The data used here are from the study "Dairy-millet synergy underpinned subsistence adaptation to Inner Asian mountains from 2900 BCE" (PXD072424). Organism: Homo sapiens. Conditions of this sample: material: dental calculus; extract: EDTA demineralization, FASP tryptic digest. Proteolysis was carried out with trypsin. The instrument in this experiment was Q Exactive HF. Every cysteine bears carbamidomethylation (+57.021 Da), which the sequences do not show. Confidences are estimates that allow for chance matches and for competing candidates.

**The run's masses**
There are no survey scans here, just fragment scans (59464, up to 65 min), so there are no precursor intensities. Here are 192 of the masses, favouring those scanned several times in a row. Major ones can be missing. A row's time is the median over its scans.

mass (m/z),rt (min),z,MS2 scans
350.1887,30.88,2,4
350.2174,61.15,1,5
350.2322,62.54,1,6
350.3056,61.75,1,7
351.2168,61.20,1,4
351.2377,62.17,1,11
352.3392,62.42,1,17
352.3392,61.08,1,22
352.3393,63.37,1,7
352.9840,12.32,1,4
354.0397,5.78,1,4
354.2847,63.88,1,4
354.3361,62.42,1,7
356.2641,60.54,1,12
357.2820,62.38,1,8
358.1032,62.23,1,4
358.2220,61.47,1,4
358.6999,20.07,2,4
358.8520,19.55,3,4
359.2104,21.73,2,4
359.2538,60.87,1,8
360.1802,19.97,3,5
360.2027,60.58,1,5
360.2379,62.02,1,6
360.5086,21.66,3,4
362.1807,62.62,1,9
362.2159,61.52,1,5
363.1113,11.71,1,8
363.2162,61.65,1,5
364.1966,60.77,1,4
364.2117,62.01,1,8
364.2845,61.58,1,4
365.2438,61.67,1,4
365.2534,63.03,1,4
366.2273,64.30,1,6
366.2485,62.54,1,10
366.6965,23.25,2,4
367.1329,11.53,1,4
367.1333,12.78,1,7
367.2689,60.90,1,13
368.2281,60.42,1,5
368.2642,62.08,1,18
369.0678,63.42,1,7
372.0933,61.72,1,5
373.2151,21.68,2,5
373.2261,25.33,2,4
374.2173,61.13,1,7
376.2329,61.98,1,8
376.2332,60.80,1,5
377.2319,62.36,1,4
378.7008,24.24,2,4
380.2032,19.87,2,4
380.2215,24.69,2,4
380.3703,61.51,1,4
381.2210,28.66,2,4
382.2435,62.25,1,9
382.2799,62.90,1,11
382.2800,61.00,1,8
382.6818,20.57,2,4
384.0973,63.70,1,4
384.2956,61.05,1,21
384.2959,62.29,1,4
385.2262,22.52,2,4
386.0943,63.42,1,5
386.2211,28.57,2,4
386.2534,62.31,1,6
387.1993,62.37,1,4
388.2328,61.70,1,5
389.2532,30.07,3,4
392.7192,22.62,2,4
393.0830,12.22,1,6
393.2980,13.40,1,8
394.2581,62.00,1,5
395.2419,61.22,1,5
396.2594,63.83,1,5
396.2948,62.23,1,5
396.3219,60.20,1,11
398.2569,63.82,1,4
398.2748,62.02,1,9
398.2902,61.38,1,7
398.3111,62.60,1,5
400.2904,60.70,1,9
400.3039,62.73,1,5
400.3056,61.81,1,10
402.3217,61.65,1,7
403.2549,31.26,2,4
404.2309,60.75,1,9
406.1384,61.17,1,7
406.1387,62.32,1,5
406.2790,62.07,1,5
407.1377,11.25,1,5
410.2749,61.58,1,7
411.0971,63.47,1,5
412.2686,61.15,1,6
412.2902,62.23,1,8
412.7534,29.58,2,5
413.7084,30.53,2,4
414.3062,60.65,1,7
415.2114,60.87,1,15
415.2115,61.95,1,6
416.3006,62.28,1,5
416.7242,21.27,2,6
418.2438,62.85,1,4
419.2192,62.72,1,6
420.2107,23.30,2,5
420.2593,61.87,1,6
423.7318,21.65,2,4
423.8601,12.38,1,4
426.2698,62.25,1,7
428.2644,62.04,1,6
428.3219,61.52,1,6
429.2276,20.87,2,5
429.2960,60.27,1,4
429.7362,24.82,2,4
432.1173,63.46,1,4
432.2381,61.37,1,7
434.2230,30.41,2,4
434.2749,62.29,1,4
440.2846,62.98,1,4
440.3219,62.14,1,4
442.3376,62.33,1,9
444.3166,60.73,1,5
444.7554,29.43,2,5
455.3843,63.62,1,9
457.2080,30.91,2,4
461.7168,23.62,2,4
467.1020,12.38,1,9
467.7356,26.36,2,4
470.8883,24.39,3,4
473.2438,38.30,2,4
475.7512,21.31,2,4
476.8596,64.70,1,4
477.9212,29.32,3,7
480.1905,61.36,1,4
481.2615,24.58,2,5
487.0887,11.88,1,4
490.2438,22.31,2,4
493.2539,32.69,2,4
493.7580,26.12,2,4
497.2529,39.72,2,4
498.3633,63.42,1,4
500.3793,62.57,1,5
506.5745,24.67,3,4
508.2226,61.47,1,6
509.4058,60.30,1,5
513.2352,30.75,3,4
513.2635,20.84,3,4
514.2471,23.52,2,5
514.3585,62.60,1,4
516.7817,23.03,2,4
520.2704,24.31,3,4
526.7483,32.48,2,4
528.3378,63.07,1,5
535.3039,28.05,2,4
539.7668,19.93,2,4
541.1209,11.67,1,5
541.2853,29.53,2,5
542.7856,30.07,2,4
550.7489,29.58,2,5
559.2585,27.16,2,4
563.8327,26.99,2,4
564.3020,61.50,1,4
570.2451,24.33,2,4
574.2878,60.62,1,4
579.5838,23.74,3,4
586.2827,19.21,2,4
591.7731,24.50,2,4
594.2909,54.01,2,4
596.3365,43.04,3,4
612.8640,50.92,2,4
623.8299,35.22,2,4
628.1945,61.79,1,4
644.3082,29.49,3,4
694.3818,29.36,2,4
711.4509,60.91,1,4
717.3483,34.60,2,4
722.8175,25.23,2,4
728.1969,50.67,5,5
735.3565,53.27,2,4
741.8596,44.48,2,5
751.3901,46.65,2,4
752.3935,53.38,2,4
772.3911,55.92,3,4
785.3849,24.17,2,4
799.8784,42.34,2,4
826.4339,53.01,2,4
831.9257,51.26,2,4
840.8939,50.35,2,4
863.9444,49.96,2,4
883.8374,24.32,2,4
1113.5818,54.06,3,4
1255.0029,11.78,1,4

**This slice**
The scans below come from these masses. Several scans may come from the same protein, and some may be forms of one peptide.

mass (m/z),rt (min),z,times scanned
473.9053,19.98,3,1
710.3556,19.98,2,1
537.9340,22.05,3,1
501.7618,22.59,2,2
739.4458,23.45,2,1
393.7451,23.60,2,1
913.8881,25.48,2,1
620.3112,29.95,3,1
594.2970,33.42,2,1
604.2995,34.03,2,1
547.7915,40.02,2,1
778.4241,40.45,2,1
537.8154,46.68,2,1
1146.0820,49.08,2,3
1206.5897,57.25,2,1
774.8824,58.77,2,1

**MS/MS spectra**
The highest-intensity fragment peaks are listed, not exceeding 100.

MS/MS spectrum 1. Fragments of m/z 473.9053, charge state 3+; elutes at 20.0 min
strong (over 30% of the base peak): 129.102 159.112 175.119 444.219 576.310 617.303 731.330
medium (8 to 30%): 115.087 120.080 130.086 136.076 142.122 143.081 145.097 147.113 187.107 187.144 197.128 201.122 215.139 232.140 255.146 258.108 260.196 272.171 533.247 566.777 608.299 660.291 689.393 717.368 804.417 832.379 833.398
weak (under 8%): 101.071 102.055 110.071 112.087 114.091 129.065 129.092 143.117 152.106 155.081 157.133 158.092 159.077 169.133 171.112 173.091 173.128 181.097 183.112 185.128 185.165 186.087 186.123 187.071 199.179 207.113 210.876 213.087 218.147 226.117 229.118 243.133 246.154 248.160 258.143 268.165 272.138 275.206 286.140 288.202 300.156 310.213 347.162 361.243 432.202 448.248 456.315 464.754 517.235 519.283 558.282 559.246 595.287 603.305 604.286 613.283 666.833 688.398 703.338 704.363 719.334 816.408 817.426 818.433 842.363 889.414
First choice: SVTSRGDLATCPR
Estimated confidence: 99%
Source protein: Resistin (RETN, Q9HD89)
Fragment assignments:
y(11)++	617.303
a(2)	159.112
y(1)	175.119
y(2)	272.171
y(4)	533.247
b(2)	187.107
y(2)-NH3	255.146
y(11)-H2O++	608.299
y(10)++	566.777
y(6)	717.368
y(5)	604.286
b(7)	703.338
Imm-R-NH3	112.087
y(1)-NH3	158.092
y(8)	889.414
y(12)++	666.833
y(3)	432.202
GDL internal	286.140
b(8)	816.408
DLA internal	300.156

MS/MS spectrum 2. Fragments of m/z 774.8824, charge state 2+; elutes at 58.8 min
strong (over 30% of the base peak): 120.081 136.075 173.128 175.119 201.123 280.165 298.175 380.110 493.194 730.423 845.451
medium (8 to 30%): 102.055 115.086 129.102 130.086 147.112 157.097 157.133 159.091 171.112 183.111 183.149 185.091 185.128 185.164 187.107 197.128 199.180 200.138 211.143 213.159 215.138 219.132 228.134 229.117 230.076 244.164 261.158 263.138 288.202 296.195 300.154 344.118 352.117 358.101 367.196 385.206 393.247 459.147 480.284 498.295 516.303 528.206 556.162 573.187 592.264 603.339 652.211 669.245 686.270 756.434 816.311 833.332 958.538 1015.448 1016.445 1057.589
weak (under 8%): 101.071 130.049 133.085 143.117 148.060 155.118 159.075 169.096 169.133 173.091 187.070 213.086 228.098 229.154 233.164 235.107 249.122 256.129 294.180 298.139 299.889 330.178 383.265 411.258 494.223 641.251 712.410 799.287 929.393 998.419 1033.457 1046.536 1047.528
First choice: NDNDNIFLSPLSIS
Estimated confidence: 99%
Source protein: Antithrombin-III (SERPINC1, P01008)
Fragment assignments:
Imm-F	120.081
LSP-H2O internal	280.165
y(2)-H2O	201.123
LSP internal	298.175
y(5)	516.303
b(6)	686.270
b(6)-NH3	669.245
b(2)	230.076
SPLS internal	385.206
y(6)	603.339
y(2)	219.132
b(7)	833.332
y(5)-H2O	498.295
b(7)-NH3	816.311
b(9)-NH3	1016.445
b(5)	573.187
b(9)-H2O	1015.448
b(5)-NH3	556.162
b(3)	344.118
b(4)	459.147
b(9)	1033.457
b(8)-NH3	929.393
LSPL internal	411.258

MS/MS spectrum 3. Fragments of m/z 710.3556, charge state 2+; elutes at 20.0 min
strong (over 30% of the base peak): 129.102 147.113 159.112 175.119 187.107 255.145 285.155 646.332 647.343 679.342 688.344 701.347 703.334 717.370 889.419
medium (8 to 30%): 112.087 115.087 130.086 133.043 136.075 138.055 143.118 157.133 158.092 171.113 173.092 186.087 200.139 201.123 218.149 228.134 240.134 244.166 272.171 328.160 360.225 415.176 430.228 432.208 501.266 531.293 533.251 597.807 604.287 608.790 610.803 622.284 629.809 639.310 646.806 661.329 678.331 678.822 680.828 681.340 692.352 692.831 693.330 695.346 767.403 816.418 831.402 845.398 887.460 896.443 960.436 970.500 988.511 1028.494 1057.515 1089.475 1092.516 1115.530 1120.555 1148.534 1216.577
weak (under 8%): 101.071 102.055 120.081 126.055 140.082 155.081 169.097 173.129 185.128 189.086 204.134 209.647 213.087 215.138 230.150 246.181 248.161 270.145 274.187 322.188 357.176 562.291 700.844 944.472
Same neutral mass as scan 1, at another charge and at about the same time. The peaks in common include scan 1's b(8), y(1), y(2), y(3), y(4), y(5), y(6) and y(8).
First choice: SVTSRGDLATCPR
Estimated confidence: 99%
Source protein: Resistin (RETN, Q9HD89)
Fragment assignments:
y(1)	175.119
y(6)	717.370
b(7)	703.334
y(2)-NH3	255.145
parent-H2O++	701.347
a(2)	159.112
y(8)	889.419
b(2)	187.107
y(2)	272.171
b(11)	1148.534
y(11)-NH3	1216.577
y(5)	604.287
b(10)	988.511
y(1)-NH3	158.092
Imm-C(cam)	133.043
y(10)-NH3	1115.530
Imm-R-NH3	112.087
b(5)	531.293
b(9)	887.460
y(4)	533.251
y(11)-NH3++	608.790
y(3)-NH3	415.176
y(9)-NH3	1028.494
b(8)	816.418
b(10)-H2O	970.500
y(3)	432.208
b(3)-H2O	270.145
b(2)-H2O	169.097
b(4)-H2O	357.176

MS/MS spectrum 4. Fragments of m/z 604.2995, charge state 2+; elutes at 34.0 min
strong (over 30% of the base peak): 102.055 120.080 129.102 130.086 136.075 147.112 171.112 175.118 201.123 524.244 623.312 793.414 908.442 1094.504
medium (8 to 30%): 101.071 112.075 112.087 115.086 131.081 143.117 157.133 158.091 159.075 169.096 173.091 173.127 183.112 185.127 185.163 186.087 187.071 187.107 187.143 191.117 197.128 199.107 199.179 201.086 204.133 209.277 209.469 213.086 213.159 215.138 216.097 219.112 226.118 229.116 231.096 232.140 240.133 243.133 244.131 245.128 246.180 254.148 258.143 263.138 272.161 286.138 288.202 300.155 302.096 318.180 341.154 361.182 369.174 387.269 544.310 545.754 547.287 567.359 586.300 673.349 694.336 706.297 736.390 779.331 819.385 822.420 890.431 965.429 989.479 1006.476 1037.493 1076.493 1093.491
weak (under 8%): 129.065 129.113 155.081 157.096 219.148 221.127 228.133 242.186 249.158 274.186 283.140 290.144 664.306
First choice: IGEDGLVYEGR
Estimated confidence: 99%
Source protein: Peptidoglycan recognition protein 1 (PGLYRP1, O75594)
Fragment assignments:
y(1)	175.118
y(10)	1094.504
Imm-Y	136.075
y(7)	793.414
b(2)	171.112
y(5)	623.312
y(8)	908.442
y(4)	524.244
Imm-E	102.055
a(2)	143.117
y(2)	232.140
y(8)-H2O	890.431
y(1)-NH3	158.091
y(9)	1037.493
DGL internal	286.138
y(6)	736.390
a(3)	272.161
y(3)	361.182
Imm-R-NH3	112.087
GED internal	302.096
b(3)	300.155
y(10)-H2O	1076.493
Imm-R	129.113

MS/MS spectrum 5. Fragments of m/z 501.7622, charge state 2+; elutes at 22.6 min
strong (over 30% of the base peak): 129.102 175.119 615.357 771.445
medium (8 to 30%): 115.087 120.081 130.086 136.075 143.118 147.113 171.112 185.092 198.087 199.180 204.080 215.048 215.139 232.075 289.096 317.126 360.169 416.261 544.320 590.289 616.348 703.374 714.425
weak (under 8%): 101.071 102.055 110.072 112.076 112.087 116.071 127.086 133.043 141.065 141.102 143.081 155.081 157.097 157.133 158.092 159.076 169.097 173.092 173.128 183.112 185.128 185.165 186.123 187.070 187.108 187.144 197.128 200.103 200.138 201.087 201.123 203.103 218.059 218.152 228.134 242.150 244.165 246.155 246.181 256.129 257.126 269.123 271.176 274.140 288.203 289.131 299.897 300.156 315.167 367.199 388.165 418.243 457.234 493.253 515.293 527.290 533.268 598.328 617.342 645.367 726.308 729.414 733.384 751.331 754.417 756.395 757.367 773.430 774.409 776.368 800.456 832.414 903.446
First choice: ACGVAQGALR
Estimated confidence: 99%
Source protein: Peptidoglycan recognition protein 1 (PGLYRP1, O75594)
Fragment assignments:
y(8)	771.445
y(6)	615.357
y(1)	175.119
b(2)	232.075
b(3)	289.096
y(4)	416.261
y(5)	544.320
a(2)	204.080
y(7)	714.425
CGV internal	317.126
a(4)	360.169
y(1)-NH3	158.092
y(6)-NH3	598.328
GAL internal	242.150
Imm-C(cam)	133.043
y(8)-NH3	754.417
y(2)	288.203
GVA internal	228.134
y(5)-NH3	527.290
b(4)	388.165
y(2)-NH3	271.176
Imm-Q	101.071
Imm-R-NH3	112.087
parent-NH3++	493.253
AQG internal	257.126

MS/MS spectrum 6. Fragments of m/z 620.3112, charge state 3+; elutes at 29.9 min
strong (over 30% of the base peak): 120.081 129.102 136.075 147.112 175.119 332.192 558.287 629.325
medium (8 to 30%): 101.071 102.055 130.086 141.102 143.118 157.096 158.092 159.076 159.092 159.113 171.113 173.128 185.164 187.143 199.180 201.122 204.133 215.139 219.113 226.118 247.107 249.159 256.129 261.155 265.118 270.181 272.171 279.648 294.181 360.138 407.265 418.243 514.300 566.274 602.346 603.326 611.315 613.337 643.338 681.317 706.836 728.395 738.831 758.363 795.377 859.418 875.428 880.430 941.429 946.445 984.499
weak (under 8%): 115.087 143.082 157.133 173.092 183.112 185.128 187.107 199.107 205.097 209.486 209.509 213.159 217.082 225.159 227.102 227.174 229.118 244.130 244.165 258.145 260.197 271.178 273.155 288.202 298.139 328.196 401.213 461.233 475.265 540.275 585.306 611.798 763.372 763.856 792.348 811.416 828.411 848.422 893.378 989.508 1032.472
First choice: VIAVVMDM[Oxidation]FTDVDIFK
Estimated confidence: 85%
Close rivals: VIAVVM[Oxidation]DMFTDVDIFK (5%)
Localization is not certain.
Source protein: Protein FAM83G (FAM83G, A6ND36)
Fragment assignments (best match):
y(1)-H2O	129.102
Imm-F	120.081
y(1)	147.112
b(7)	728.395
y(1)-NH3	130.086
y(2)	294.181
y(15)++	880.430
y(3)++	204.133
y(8)	984.499
a(2)	185.164
y(9)++	566.274
y(12)-CH4SO++	706.836
y(12)++	738.831
b(8)	875.428
y(3)	407.265
b(2)	213.159

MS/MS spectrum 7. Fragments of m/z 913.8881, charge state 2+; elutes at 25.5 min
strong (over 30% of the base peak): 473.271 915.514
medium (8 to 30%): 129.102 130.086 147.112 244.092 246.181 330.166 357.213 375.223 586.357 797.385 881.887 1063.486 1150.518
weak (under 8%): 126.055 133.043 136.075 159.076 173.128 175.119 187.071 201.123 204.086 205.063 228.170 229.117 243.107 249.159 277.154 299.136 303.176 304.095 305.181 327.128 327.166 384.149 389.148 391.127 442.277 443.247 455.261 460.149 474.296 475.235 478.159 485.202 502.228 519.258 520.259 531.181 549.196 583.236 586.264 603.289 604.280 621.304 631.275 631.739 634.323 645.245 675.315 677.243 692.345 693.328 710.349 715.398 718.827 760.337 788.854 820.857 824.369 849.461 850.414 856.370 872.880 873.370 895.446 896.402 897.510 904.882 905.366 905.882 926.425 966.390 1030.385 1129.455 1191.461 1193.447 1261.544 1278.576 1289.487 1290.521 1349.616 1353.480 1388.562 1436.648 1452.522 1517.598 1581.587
First choice: LYVPYEQGAPCASCPD
Estimated confidence: 50%
Source protein: Cysteine-rich secretory protein 3 (CRISP3, P54108), if the peptide is right
Fragment assignments:
b(4)	473.271
y(3)	391.127
parent-NH3++	905.366
b(11)	1278.576
b(13)	1436.648
b(4)-H2O	455.261
Imm-Y	136.075
b(11)-NH3	1261.544
b(12)	1349.616
Imm-C(cam)	133.043
y(5)-H2O	531.181
y(5)	549.196
parent-H2O++	904.882
y(4)-H2O	460.149
y(4)	478.159
b(2)	277.154
a(2)	249.159

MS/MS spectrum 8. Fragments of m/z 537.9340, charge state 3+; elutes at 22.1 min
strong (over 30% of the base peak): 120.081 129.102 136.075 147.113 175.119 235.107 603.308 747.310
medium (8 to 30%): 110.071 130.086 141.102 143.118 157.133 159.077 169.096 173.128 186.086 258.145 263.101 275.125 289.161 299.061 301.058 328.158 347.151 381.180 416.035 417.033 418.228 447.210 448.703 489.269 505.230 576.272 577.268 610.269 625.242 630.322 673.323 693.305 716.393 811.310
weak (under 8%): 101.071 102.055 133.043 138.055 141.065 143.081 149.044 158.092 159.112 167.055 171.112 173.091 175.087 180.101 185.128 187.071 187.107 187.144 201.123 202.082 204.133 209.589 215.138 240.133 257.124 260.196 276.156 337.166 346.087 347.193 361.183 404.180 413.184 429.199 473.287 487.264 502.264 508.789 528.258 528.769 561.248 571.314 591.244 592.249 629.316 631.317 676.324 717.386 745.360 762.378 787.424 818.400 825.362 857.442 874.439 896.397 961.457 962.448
First choice: TKQ[Deamidated]IMLAIDSEM[Oxidation]SK
Estimated confidence: 35%
Source protein: Dystonin (DST, Q03001), if the peptide is right
Fragment assignments:
y(1)-H2O	129.102
y(1)	147.113
b(5)	603.308
y(1)-NH3	130.086
b(6)	716.393
y(3)	381.180
y(8)++	448.703
y(7)++	413.184
Imm-E	102.055
y(8)	896.397
b(7)	787.424
y(7)	825.362
y(7)-H2O++	404.180
b(3)++	180.101

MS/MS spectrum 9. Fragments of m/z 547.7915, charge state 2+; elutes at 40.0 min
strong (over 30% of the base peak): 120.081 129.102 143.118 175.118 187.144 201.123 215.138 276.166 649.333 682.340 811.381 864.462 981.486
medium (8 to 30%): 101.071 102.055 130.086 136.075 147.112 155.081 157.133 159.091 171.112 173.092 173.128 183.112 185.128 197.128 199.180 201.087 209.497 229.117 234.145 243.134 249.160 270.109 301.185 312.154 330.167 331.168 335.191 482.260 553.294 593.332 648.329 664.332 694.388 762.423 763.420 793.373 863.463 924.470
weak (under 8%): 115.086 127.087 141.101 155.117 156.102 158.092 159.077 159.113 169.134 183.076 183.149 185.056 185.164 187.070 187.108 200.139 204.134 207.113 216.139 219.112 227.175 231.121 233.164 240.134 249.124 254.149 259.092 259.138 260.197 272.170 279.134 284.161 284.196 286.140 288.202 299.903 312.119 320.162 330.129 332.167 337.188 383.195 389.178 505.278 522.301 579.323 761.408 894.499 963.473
First choice: LGIEEAFTSK
Estimated confidence: 99%
Source protein: Alpha-1-antichymotrypsin (SERPINA3, P01011)
Fragment assignments:
Imm-F	120.081
y(7)	811.381
y(9)	981.486
a(2)	143.118
y(1)-H2O	129.102
y(6)	682.340
b(2)	171.112
y(3)	335.191
y(1)	147.112
y(2)	234.145
y(5)	553.294
y(1)-NH3	130.086
y(4)	482.260
Imm-E	102.055
y(7)-H2O	793.373
y(8)	924.470
y(6)-H2O	664.332
b(3)	284.196
EEA internal	330.129
AFT internal	320.162
y(9)-H2O	963.473
EEA-H2O internal	312.119

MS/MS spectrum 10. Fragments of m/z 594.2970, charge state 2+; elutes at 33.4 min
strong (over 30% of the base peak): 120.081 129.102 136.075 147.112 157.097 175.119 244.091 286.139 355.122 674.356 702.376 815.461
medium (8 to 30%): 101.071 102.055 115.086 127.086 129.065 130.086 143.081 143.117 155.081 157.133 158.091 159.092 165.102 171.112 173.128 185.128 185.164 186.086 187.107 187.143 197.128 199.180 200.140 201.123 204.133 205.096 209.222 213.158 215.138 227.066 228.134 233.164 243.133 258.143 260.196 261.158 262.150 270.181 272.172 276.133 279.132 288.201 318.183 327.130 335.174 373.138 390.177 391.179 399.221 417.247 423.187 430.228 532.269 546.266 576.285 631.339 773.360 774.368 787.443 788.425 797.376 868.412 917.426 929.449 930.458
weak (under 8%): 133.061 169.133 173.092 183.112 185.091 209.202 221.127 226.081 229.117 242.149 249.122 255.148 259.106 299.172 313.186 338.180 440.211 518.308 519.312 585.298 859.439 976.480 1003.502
First choice: Q[Deamidated]NQ[Deamidated]IAVDEIR
Estimated confidence: 50%
Close rivals: QN[Deamidated]Q[Deamidated]IAVDEIR (40%)
Localization is not certain.
Source protein: Myeloperoxidase (MPO, P05164)
Fragment assignments (best match):
y(6)	702.376
y(1)	175.119
y(7)	815.461
b(3)-H2O	355.122
b(2)	244.091
AVD internal	286.139
y(5)	631.339
y(2)	288.201
y(4)	532.269
a(1)	102.055
y(1)-NH3	158.091
b(2)-NH3	227.066
y(3)	417.247
IAVD internal	399.221
b(3)	373.138
b(2)-H2O	226.081
parent-H2O++	585.298

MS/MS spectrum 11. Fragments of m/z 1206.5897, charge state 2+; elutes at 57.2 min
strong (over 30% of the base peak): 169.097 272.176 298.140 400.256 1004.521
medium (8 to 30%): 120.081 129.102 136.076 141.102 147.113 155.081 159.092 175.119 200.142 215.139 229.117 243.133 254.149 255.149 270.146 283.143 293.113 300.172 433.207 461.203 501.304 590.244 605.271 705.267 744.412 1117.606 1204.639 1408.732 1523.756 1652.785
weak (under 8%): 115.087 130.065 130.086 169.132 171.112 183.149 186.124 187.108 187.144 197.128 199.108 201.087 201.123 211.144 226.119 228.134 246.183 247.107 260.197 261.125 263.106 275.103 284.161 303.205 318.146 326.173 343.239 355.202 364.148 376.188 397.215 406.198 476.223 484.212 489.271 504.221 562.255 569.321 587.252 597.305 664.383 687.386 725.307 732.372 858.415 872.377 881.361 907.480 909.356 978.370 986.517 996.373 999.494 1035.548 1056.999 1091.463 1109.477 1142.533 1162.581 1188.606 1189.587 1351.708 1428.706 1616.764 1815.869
First choice: WLPAEYEDGFSLPYGWTPGVK
Estimated confidence: 90%
Source protein: Myeloperoxidase (MPO, P05164)
Fragment assignments:
y(4)	400.256
y(9)	1004.521
PAE internal	298.140
PA internal	169.097
a(2)	272.176
y(5)	501.304
Imm-F	120.081
Imm-Y	136.076
PAEY internal	461.203
PAEYE internal	590.244
PA-CO internal	141.102
y(1)	147.113
y(11)	1204.639
y(1)-H2O	129.102
y(7)	744.412
y(14)	1523.756
y(13)	1408.732
b(2)	300.172
Imm-W	159.092
PGV internal	254.149
PG internal	155.081
y(10)	1117.606
PYGWT internal	605.271
EY internal	293.113
y(15)	1652.785
SL internal	201.123
y(1)-NH3	130.086
y(19)++	1056.999
y(6)	687.386
y(12)	1351.708
AE internal	201.087
y(3)	303.205
b(5)	597.305
PY internal	261.125
y(2)	246.183
TP-CO internal	171.112
LP internal	211.144
y(8)	907.480
y(9)-H2O	986.517
EY-H2O internal	275.103
y(16)	1815.869
LP-CO internal	183.149
PYG internal	318.146
AEY internal	364.148
TP internal	199.108

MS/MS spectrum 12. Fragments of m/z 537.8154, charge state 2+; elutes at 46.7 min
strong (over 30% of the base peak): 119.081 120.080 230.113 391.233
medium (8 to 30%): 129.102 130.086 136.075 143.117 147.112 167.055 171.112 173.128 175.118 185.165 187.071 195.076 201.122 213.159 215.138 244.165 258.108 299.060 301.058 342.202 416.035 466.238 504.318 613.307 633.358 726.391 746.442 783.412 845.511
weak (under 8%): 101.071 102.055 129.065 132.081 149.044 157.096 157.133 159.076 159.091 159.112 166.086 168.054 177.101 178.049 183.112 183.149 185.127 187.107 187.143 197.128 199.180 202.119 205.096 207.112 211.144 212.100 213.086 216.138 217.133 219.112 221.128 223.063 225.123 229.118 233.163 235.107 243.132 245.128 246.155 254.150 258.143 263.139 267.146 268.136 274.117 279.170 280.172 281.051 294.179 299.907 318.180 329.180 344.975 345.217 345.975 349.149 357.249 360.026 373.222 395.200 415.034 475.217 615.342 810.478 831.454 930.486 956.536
First choice: TQVLELPFK
Estimated confidence: 99%
Source protein: Antithrombin-III (SERPINC1, P01008)
Fragment assignments:
Imm-F	120.080
y(3)	391.233
b(2)	230.113
y(7)	845.511
y(1)	147.112
y(1)-H2O	129.102
y(6)	746.442
y(4)	504.318
y(1)-NH3	130.086
y(5)	633.358
VLE internal	342.202
Imm-E	102.055
b(3)	329.180
y(2)	294.179
b(2)-H2O	212.100
Imm-Q	101.071
y(8)-NH3	956.536
a(2)	202.119
b(2)-NH3	213.086
y(3)-H2O	373.222
y(5)-H2O	615.342

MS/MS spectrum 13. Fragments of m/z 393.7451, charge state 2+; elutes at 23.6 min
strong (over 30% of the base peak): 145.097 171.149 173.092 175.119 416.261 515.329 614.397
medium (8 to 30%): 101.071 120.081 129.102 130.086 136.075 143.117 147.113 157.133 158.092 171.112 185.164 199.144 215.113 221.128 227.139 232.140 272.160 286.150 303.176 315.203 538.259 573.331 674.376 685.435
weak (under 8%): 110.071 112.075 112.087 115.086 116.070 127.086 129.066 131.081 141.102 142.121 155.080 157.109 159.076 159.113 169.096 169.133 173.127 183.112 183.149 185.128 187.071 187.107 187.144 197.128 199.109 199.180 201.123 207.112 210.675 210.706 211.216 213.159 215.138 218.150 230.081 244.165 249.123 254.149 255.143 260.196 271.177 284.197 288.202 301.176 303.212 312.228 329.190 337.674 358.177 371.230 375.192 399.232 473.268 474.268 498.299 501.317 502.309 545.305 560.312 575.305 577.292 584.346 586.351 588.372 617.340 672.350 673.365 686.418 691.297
First choice: TAVVIAGR
Estimated confidence: 99%
Source protein: Antithrombin-III (SERPINC1, P01008)
Fragment assignments:
y(5)	515.329
b(2)	173.092
a(2)	145.097
y(4)	416.261
y(6)	614.397
y(1)	175.119
VV-CO internal	171.149
y(3)	303.176
b(3)	272.160
VV internal	199.144
VI-CO internal	185.164
AV-CO internal	143.117
y(3)-NH3	286.150
y(1)-NH3	158.092
AG-CO internal	101.071
IA-CO internal	157.133
y(7)	685.435
y(2)-NH3	215.113
y(2)	232.140
AV internal	171.112
VI internal	213.159
IA internal	185.128
a(3)	244.165
y(4)-NH3	399.232
Imm-R-NH3	112.087
VVI internal	312.228
y(5)-NH3	498.299
y(1)-H2O	157.109
AG internal	129.066
b(4)	371.230
b(2)-H2O	155.080
b(3)-H2O	254.149
VIA internal	284.197

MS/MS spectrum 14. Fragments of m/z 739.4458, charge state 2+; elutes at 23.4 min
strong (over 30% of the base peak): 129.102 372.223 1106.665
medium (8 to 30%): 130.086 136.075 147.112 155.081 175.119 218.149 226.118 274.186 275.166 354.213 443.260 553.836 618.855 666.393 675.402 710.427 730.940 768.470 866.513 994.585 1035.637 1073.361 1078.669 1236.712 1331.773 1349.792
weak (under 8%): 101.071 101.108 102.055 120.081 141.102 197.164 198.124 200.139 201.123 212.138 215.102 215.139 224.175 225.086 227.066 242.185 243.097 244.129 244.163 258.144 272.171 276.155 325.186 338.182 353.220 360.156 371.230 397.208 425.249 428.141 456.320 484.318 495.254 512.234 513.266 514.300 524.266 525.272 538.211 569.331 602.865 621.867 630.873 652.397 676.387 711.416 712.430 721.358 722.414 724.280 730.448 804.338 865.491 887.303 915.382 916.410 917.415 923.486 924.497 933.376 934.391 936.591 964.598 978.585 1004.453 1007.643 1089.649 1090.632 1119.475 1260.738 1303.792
First choice: KIQ[Deamidated]IRNIPPQ[Deamidated]LR
Estimated confidence: 98%
Source protein: Insulin-like growth factor 2 mRNA-binding protein 1 (IGF2BP1, Q9NZI8)
Fragment assignments:
parent-NH3++	730.940
y(11)++	675.402
y(1)	175.119
y(10)	1236.712
y(10)++	618.855
y(11)	1349.792
y(6)-NH3++	354.213
y(8)	994.585
b(11)++	652.397
b(3)	371.230
parent-H2O++	730.448
y(4)	514.300
b(11)	1303.792
b(2)	242.185
b(3)-H2O	353.220
a(1)	101.108
a(4)	456.320
b(8)	964.598
y(9)-NH3	1090.632
b(4)	484.318
b(2)-H2O	224.175

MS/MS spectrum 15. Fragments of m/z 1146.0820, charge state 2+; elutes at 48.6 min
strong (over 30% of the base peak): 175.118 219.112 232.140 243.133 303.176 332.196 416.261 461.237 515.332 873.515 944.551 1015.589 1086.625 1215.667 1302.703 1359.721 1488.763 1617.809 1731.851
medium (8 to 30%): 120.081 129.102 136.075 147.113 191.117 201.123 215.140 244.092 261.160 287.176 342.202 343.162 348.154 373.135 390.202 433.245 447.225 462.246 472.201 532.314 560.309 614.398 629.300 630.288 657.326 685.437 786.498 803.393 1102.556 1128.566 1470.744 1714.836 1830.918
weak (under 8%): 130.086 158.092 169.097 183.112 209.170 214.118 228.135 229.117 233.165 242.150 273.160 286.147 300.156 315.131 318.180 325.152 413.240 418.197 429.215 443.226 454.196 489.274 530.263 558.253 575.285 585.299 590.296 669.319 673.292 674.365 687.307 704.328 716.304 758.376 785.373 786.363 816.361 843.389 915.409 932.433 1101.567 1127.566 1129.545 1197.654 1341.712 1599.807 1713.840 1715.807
Against scan 13, this peptide measures about 1504.67 Da heavier. Shared peaks include scan 13's y(1), y(2), y(3), y(4), y(5), y(6) and y(7).
First choice: AFLEVNEEGSEAAASTAVVIAGR
Estimated confidence: 99%
Source protein: Antithrombin-III (SERPINC1, P01008)
Fragment assignments:
y(15)	1359.721
b(2)	219.112
y(3)	303.176
y(11)	1015.589
y(4)	416.261
y(12)	1086.625
b(4)	461.237
y(10)	944.551
y(5)	515.332
y(16)	1488.763
b(3)	332.196
y(18)	1731.851
y(9)	873.515
LE internal	243.133
y(13)	1215.667
y(1)	175.118
y(2)	232.140
y(17)	1617.809
y(14)	1302.703
Imm-F	120.081
a(2)	191.117
y(6)	614.398
y(7)	685.437
LEV internal	342.202
FLE internal	390.202
b(5)	560.309
a(4)	433.245
NE internal	244.092
y(19)	1830.918
b(7)	803.393
EVN internal	343.162
FL internal	261.160
a(5)	532.314
y(18)-NH3	1714.836
NEE internal	373.135
b(6)-NH3	657.326
EVNE internal	472.201
LE-CO internal	215.140
EV-CO internal	201.123
y(16)-H2O	1470.744
EV internal	229.117
y(17)-H2O	1599.807
FL-CO internal	233.165
b(8)	932.433
EVN-H2O internal	325.152
VN internal	214.118
FLEV internal	489.274
b(8)-NH3	915.409
b(7)-NH3	786.363
y(15)-H2O	1341.712
b(4)-H2O	443.226
y(1)-NH3	158.092
y(18)-H2O	1713.840
y(13)-H2O	1197.654
y(3)-NH3	286.147
IAG internal	242.150

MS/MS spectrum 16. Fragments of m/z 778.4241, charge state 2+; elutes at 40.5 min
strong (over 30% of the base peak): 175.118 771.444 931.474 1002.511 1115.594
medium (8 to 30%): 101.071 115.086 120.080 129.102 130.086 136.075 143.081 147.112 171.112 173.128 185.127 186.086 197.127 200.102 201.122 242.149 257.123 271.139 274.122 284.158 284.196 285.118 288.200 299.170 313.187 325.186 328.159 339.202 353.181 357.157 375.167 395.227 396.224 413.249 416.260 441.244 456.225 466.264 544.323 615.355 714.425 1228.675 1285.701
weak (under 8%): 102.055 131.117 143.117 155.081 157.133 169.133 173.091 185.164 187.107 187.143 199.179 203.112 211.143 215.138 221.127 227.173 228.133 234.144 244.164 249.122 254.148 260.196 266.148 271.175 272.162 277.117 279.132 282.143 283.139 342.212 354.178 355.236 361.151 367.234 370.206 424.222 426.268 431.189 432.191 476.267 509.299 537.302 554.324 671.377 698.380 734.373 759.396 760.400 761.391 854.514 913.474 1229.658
Against scan 5, the neutral mass is about 553.32 Da heavier. Shared peaks include scan 5's y(1), y(2), y(4), y(5), y(6), y(7) and y(8).
First choice: AAQGLLACGVAQGALR
Estimated confidence: 99%
Source protein: Peptidoglycan recognition protein 1 (PGLYRP1, O75594)
Fragment assignments:
y(10)	1002.511
y(11)	1115.594
y(9)	931.474
y(8)	771.444
y(1)	175.118
y(13)	1285.701
Imm-Q	101.071
b(4)	328.159
y(6)	615.355
QGL internal	299.170
b(5)	441.244
a(5)	413.249
y(4)	416.260
b(2)	143.081
y(12)	1228.675
QG internal	186.086
a(2)	115.086
b(3)	271.139
GLL internal	284.196
y(5)	544.323
AQ internal	200.102
y(7)	714.425
GL internal	171.112
GAL internal	242.149
y(2)	288.200
LA internal	185.127
AQG internal	257.123
b(5)-NH3	424.222
GL-CO internal	143.117
y(2)-NH3	271.175
LA-CO internal	157.133
b(6)-NH3	537.302
AQGL internal	370.206
b(6)	554.324
GVA internal	228.133
LL-CO internal	199.179
LL internal	227.173
y(3)-NH3	342.212

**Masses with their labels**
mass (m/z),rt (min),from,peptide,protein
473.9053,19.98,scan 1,SVTSRGDLATCPR,RETN
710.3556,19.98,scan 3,SVTSRGDLATCPR,RETN
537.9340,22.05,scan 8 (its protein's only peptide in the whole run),TKQ[Deamidated]IMLAIDSEM[Oxidation]SK (only a guess),"DST, if the peptide is right (rests on one peptide)"
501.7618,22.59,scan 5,ACGVAQGALR,PGLYRP1
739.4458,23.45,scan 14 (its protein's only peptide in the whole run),KIQ[Deamidated]IRNIPPQ[Deamidated]LR,IGF2BP1 (rests on one peptide)
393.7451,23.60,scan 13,TAVVIAGR,SERPINC1
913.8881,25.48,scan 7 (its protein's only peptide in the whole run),LYVPYEQGAPCASCPD (uncertain),"CRISP3, if the peptide is right (rests on one peptide)"
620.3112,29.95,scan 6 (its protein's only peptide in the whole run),VIAVVMDM[Oxidation]FTDVDIFK (site uncertain),FAM83G (rests on one peptide)
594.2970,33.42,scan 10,Q[Deamidated]NQ[Deamidated]IAVDEIR (site uncertain),MPO
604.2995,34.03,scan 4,IGEDGLVYEGR,PGLYRP1
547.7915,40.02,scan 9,LGIEEAFTSK,SERPINA3
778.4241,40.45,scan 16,AAQGLLACGVAQGALR,PGLYRP1
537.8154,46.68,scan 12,TQVLELPFK,SERPINC1
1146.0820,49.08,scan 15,AFLEVNEEGSEAAASTAVVIAGR,SERPINC1
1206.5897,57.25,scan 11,WLPAEYEDGFSLPYGWTPGVK,MPO
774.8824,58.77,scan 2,NDNDNIFLSPLSIS,SERPINC1

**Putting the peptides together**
- Scans 2, 12, 13 and 15: 4 peptides of Antithrombin-III (SERPINC1, P01008). These scans cover residues 103-116, 299-307 and 403-425 of its 464 residues.
- Scans 4, 5 and 16: 3 peptides of Peptidoglycan recognition protein 1 (PGLYRP1, O75594). These scans cover residues 99-109 and 147-162 of its 196 residues.
- Scans 10 and 11: 2 peptides of Myeloperoxidase (MPO, P05164). These scans cover residues 198-218 and 560-569 of its 745 residues.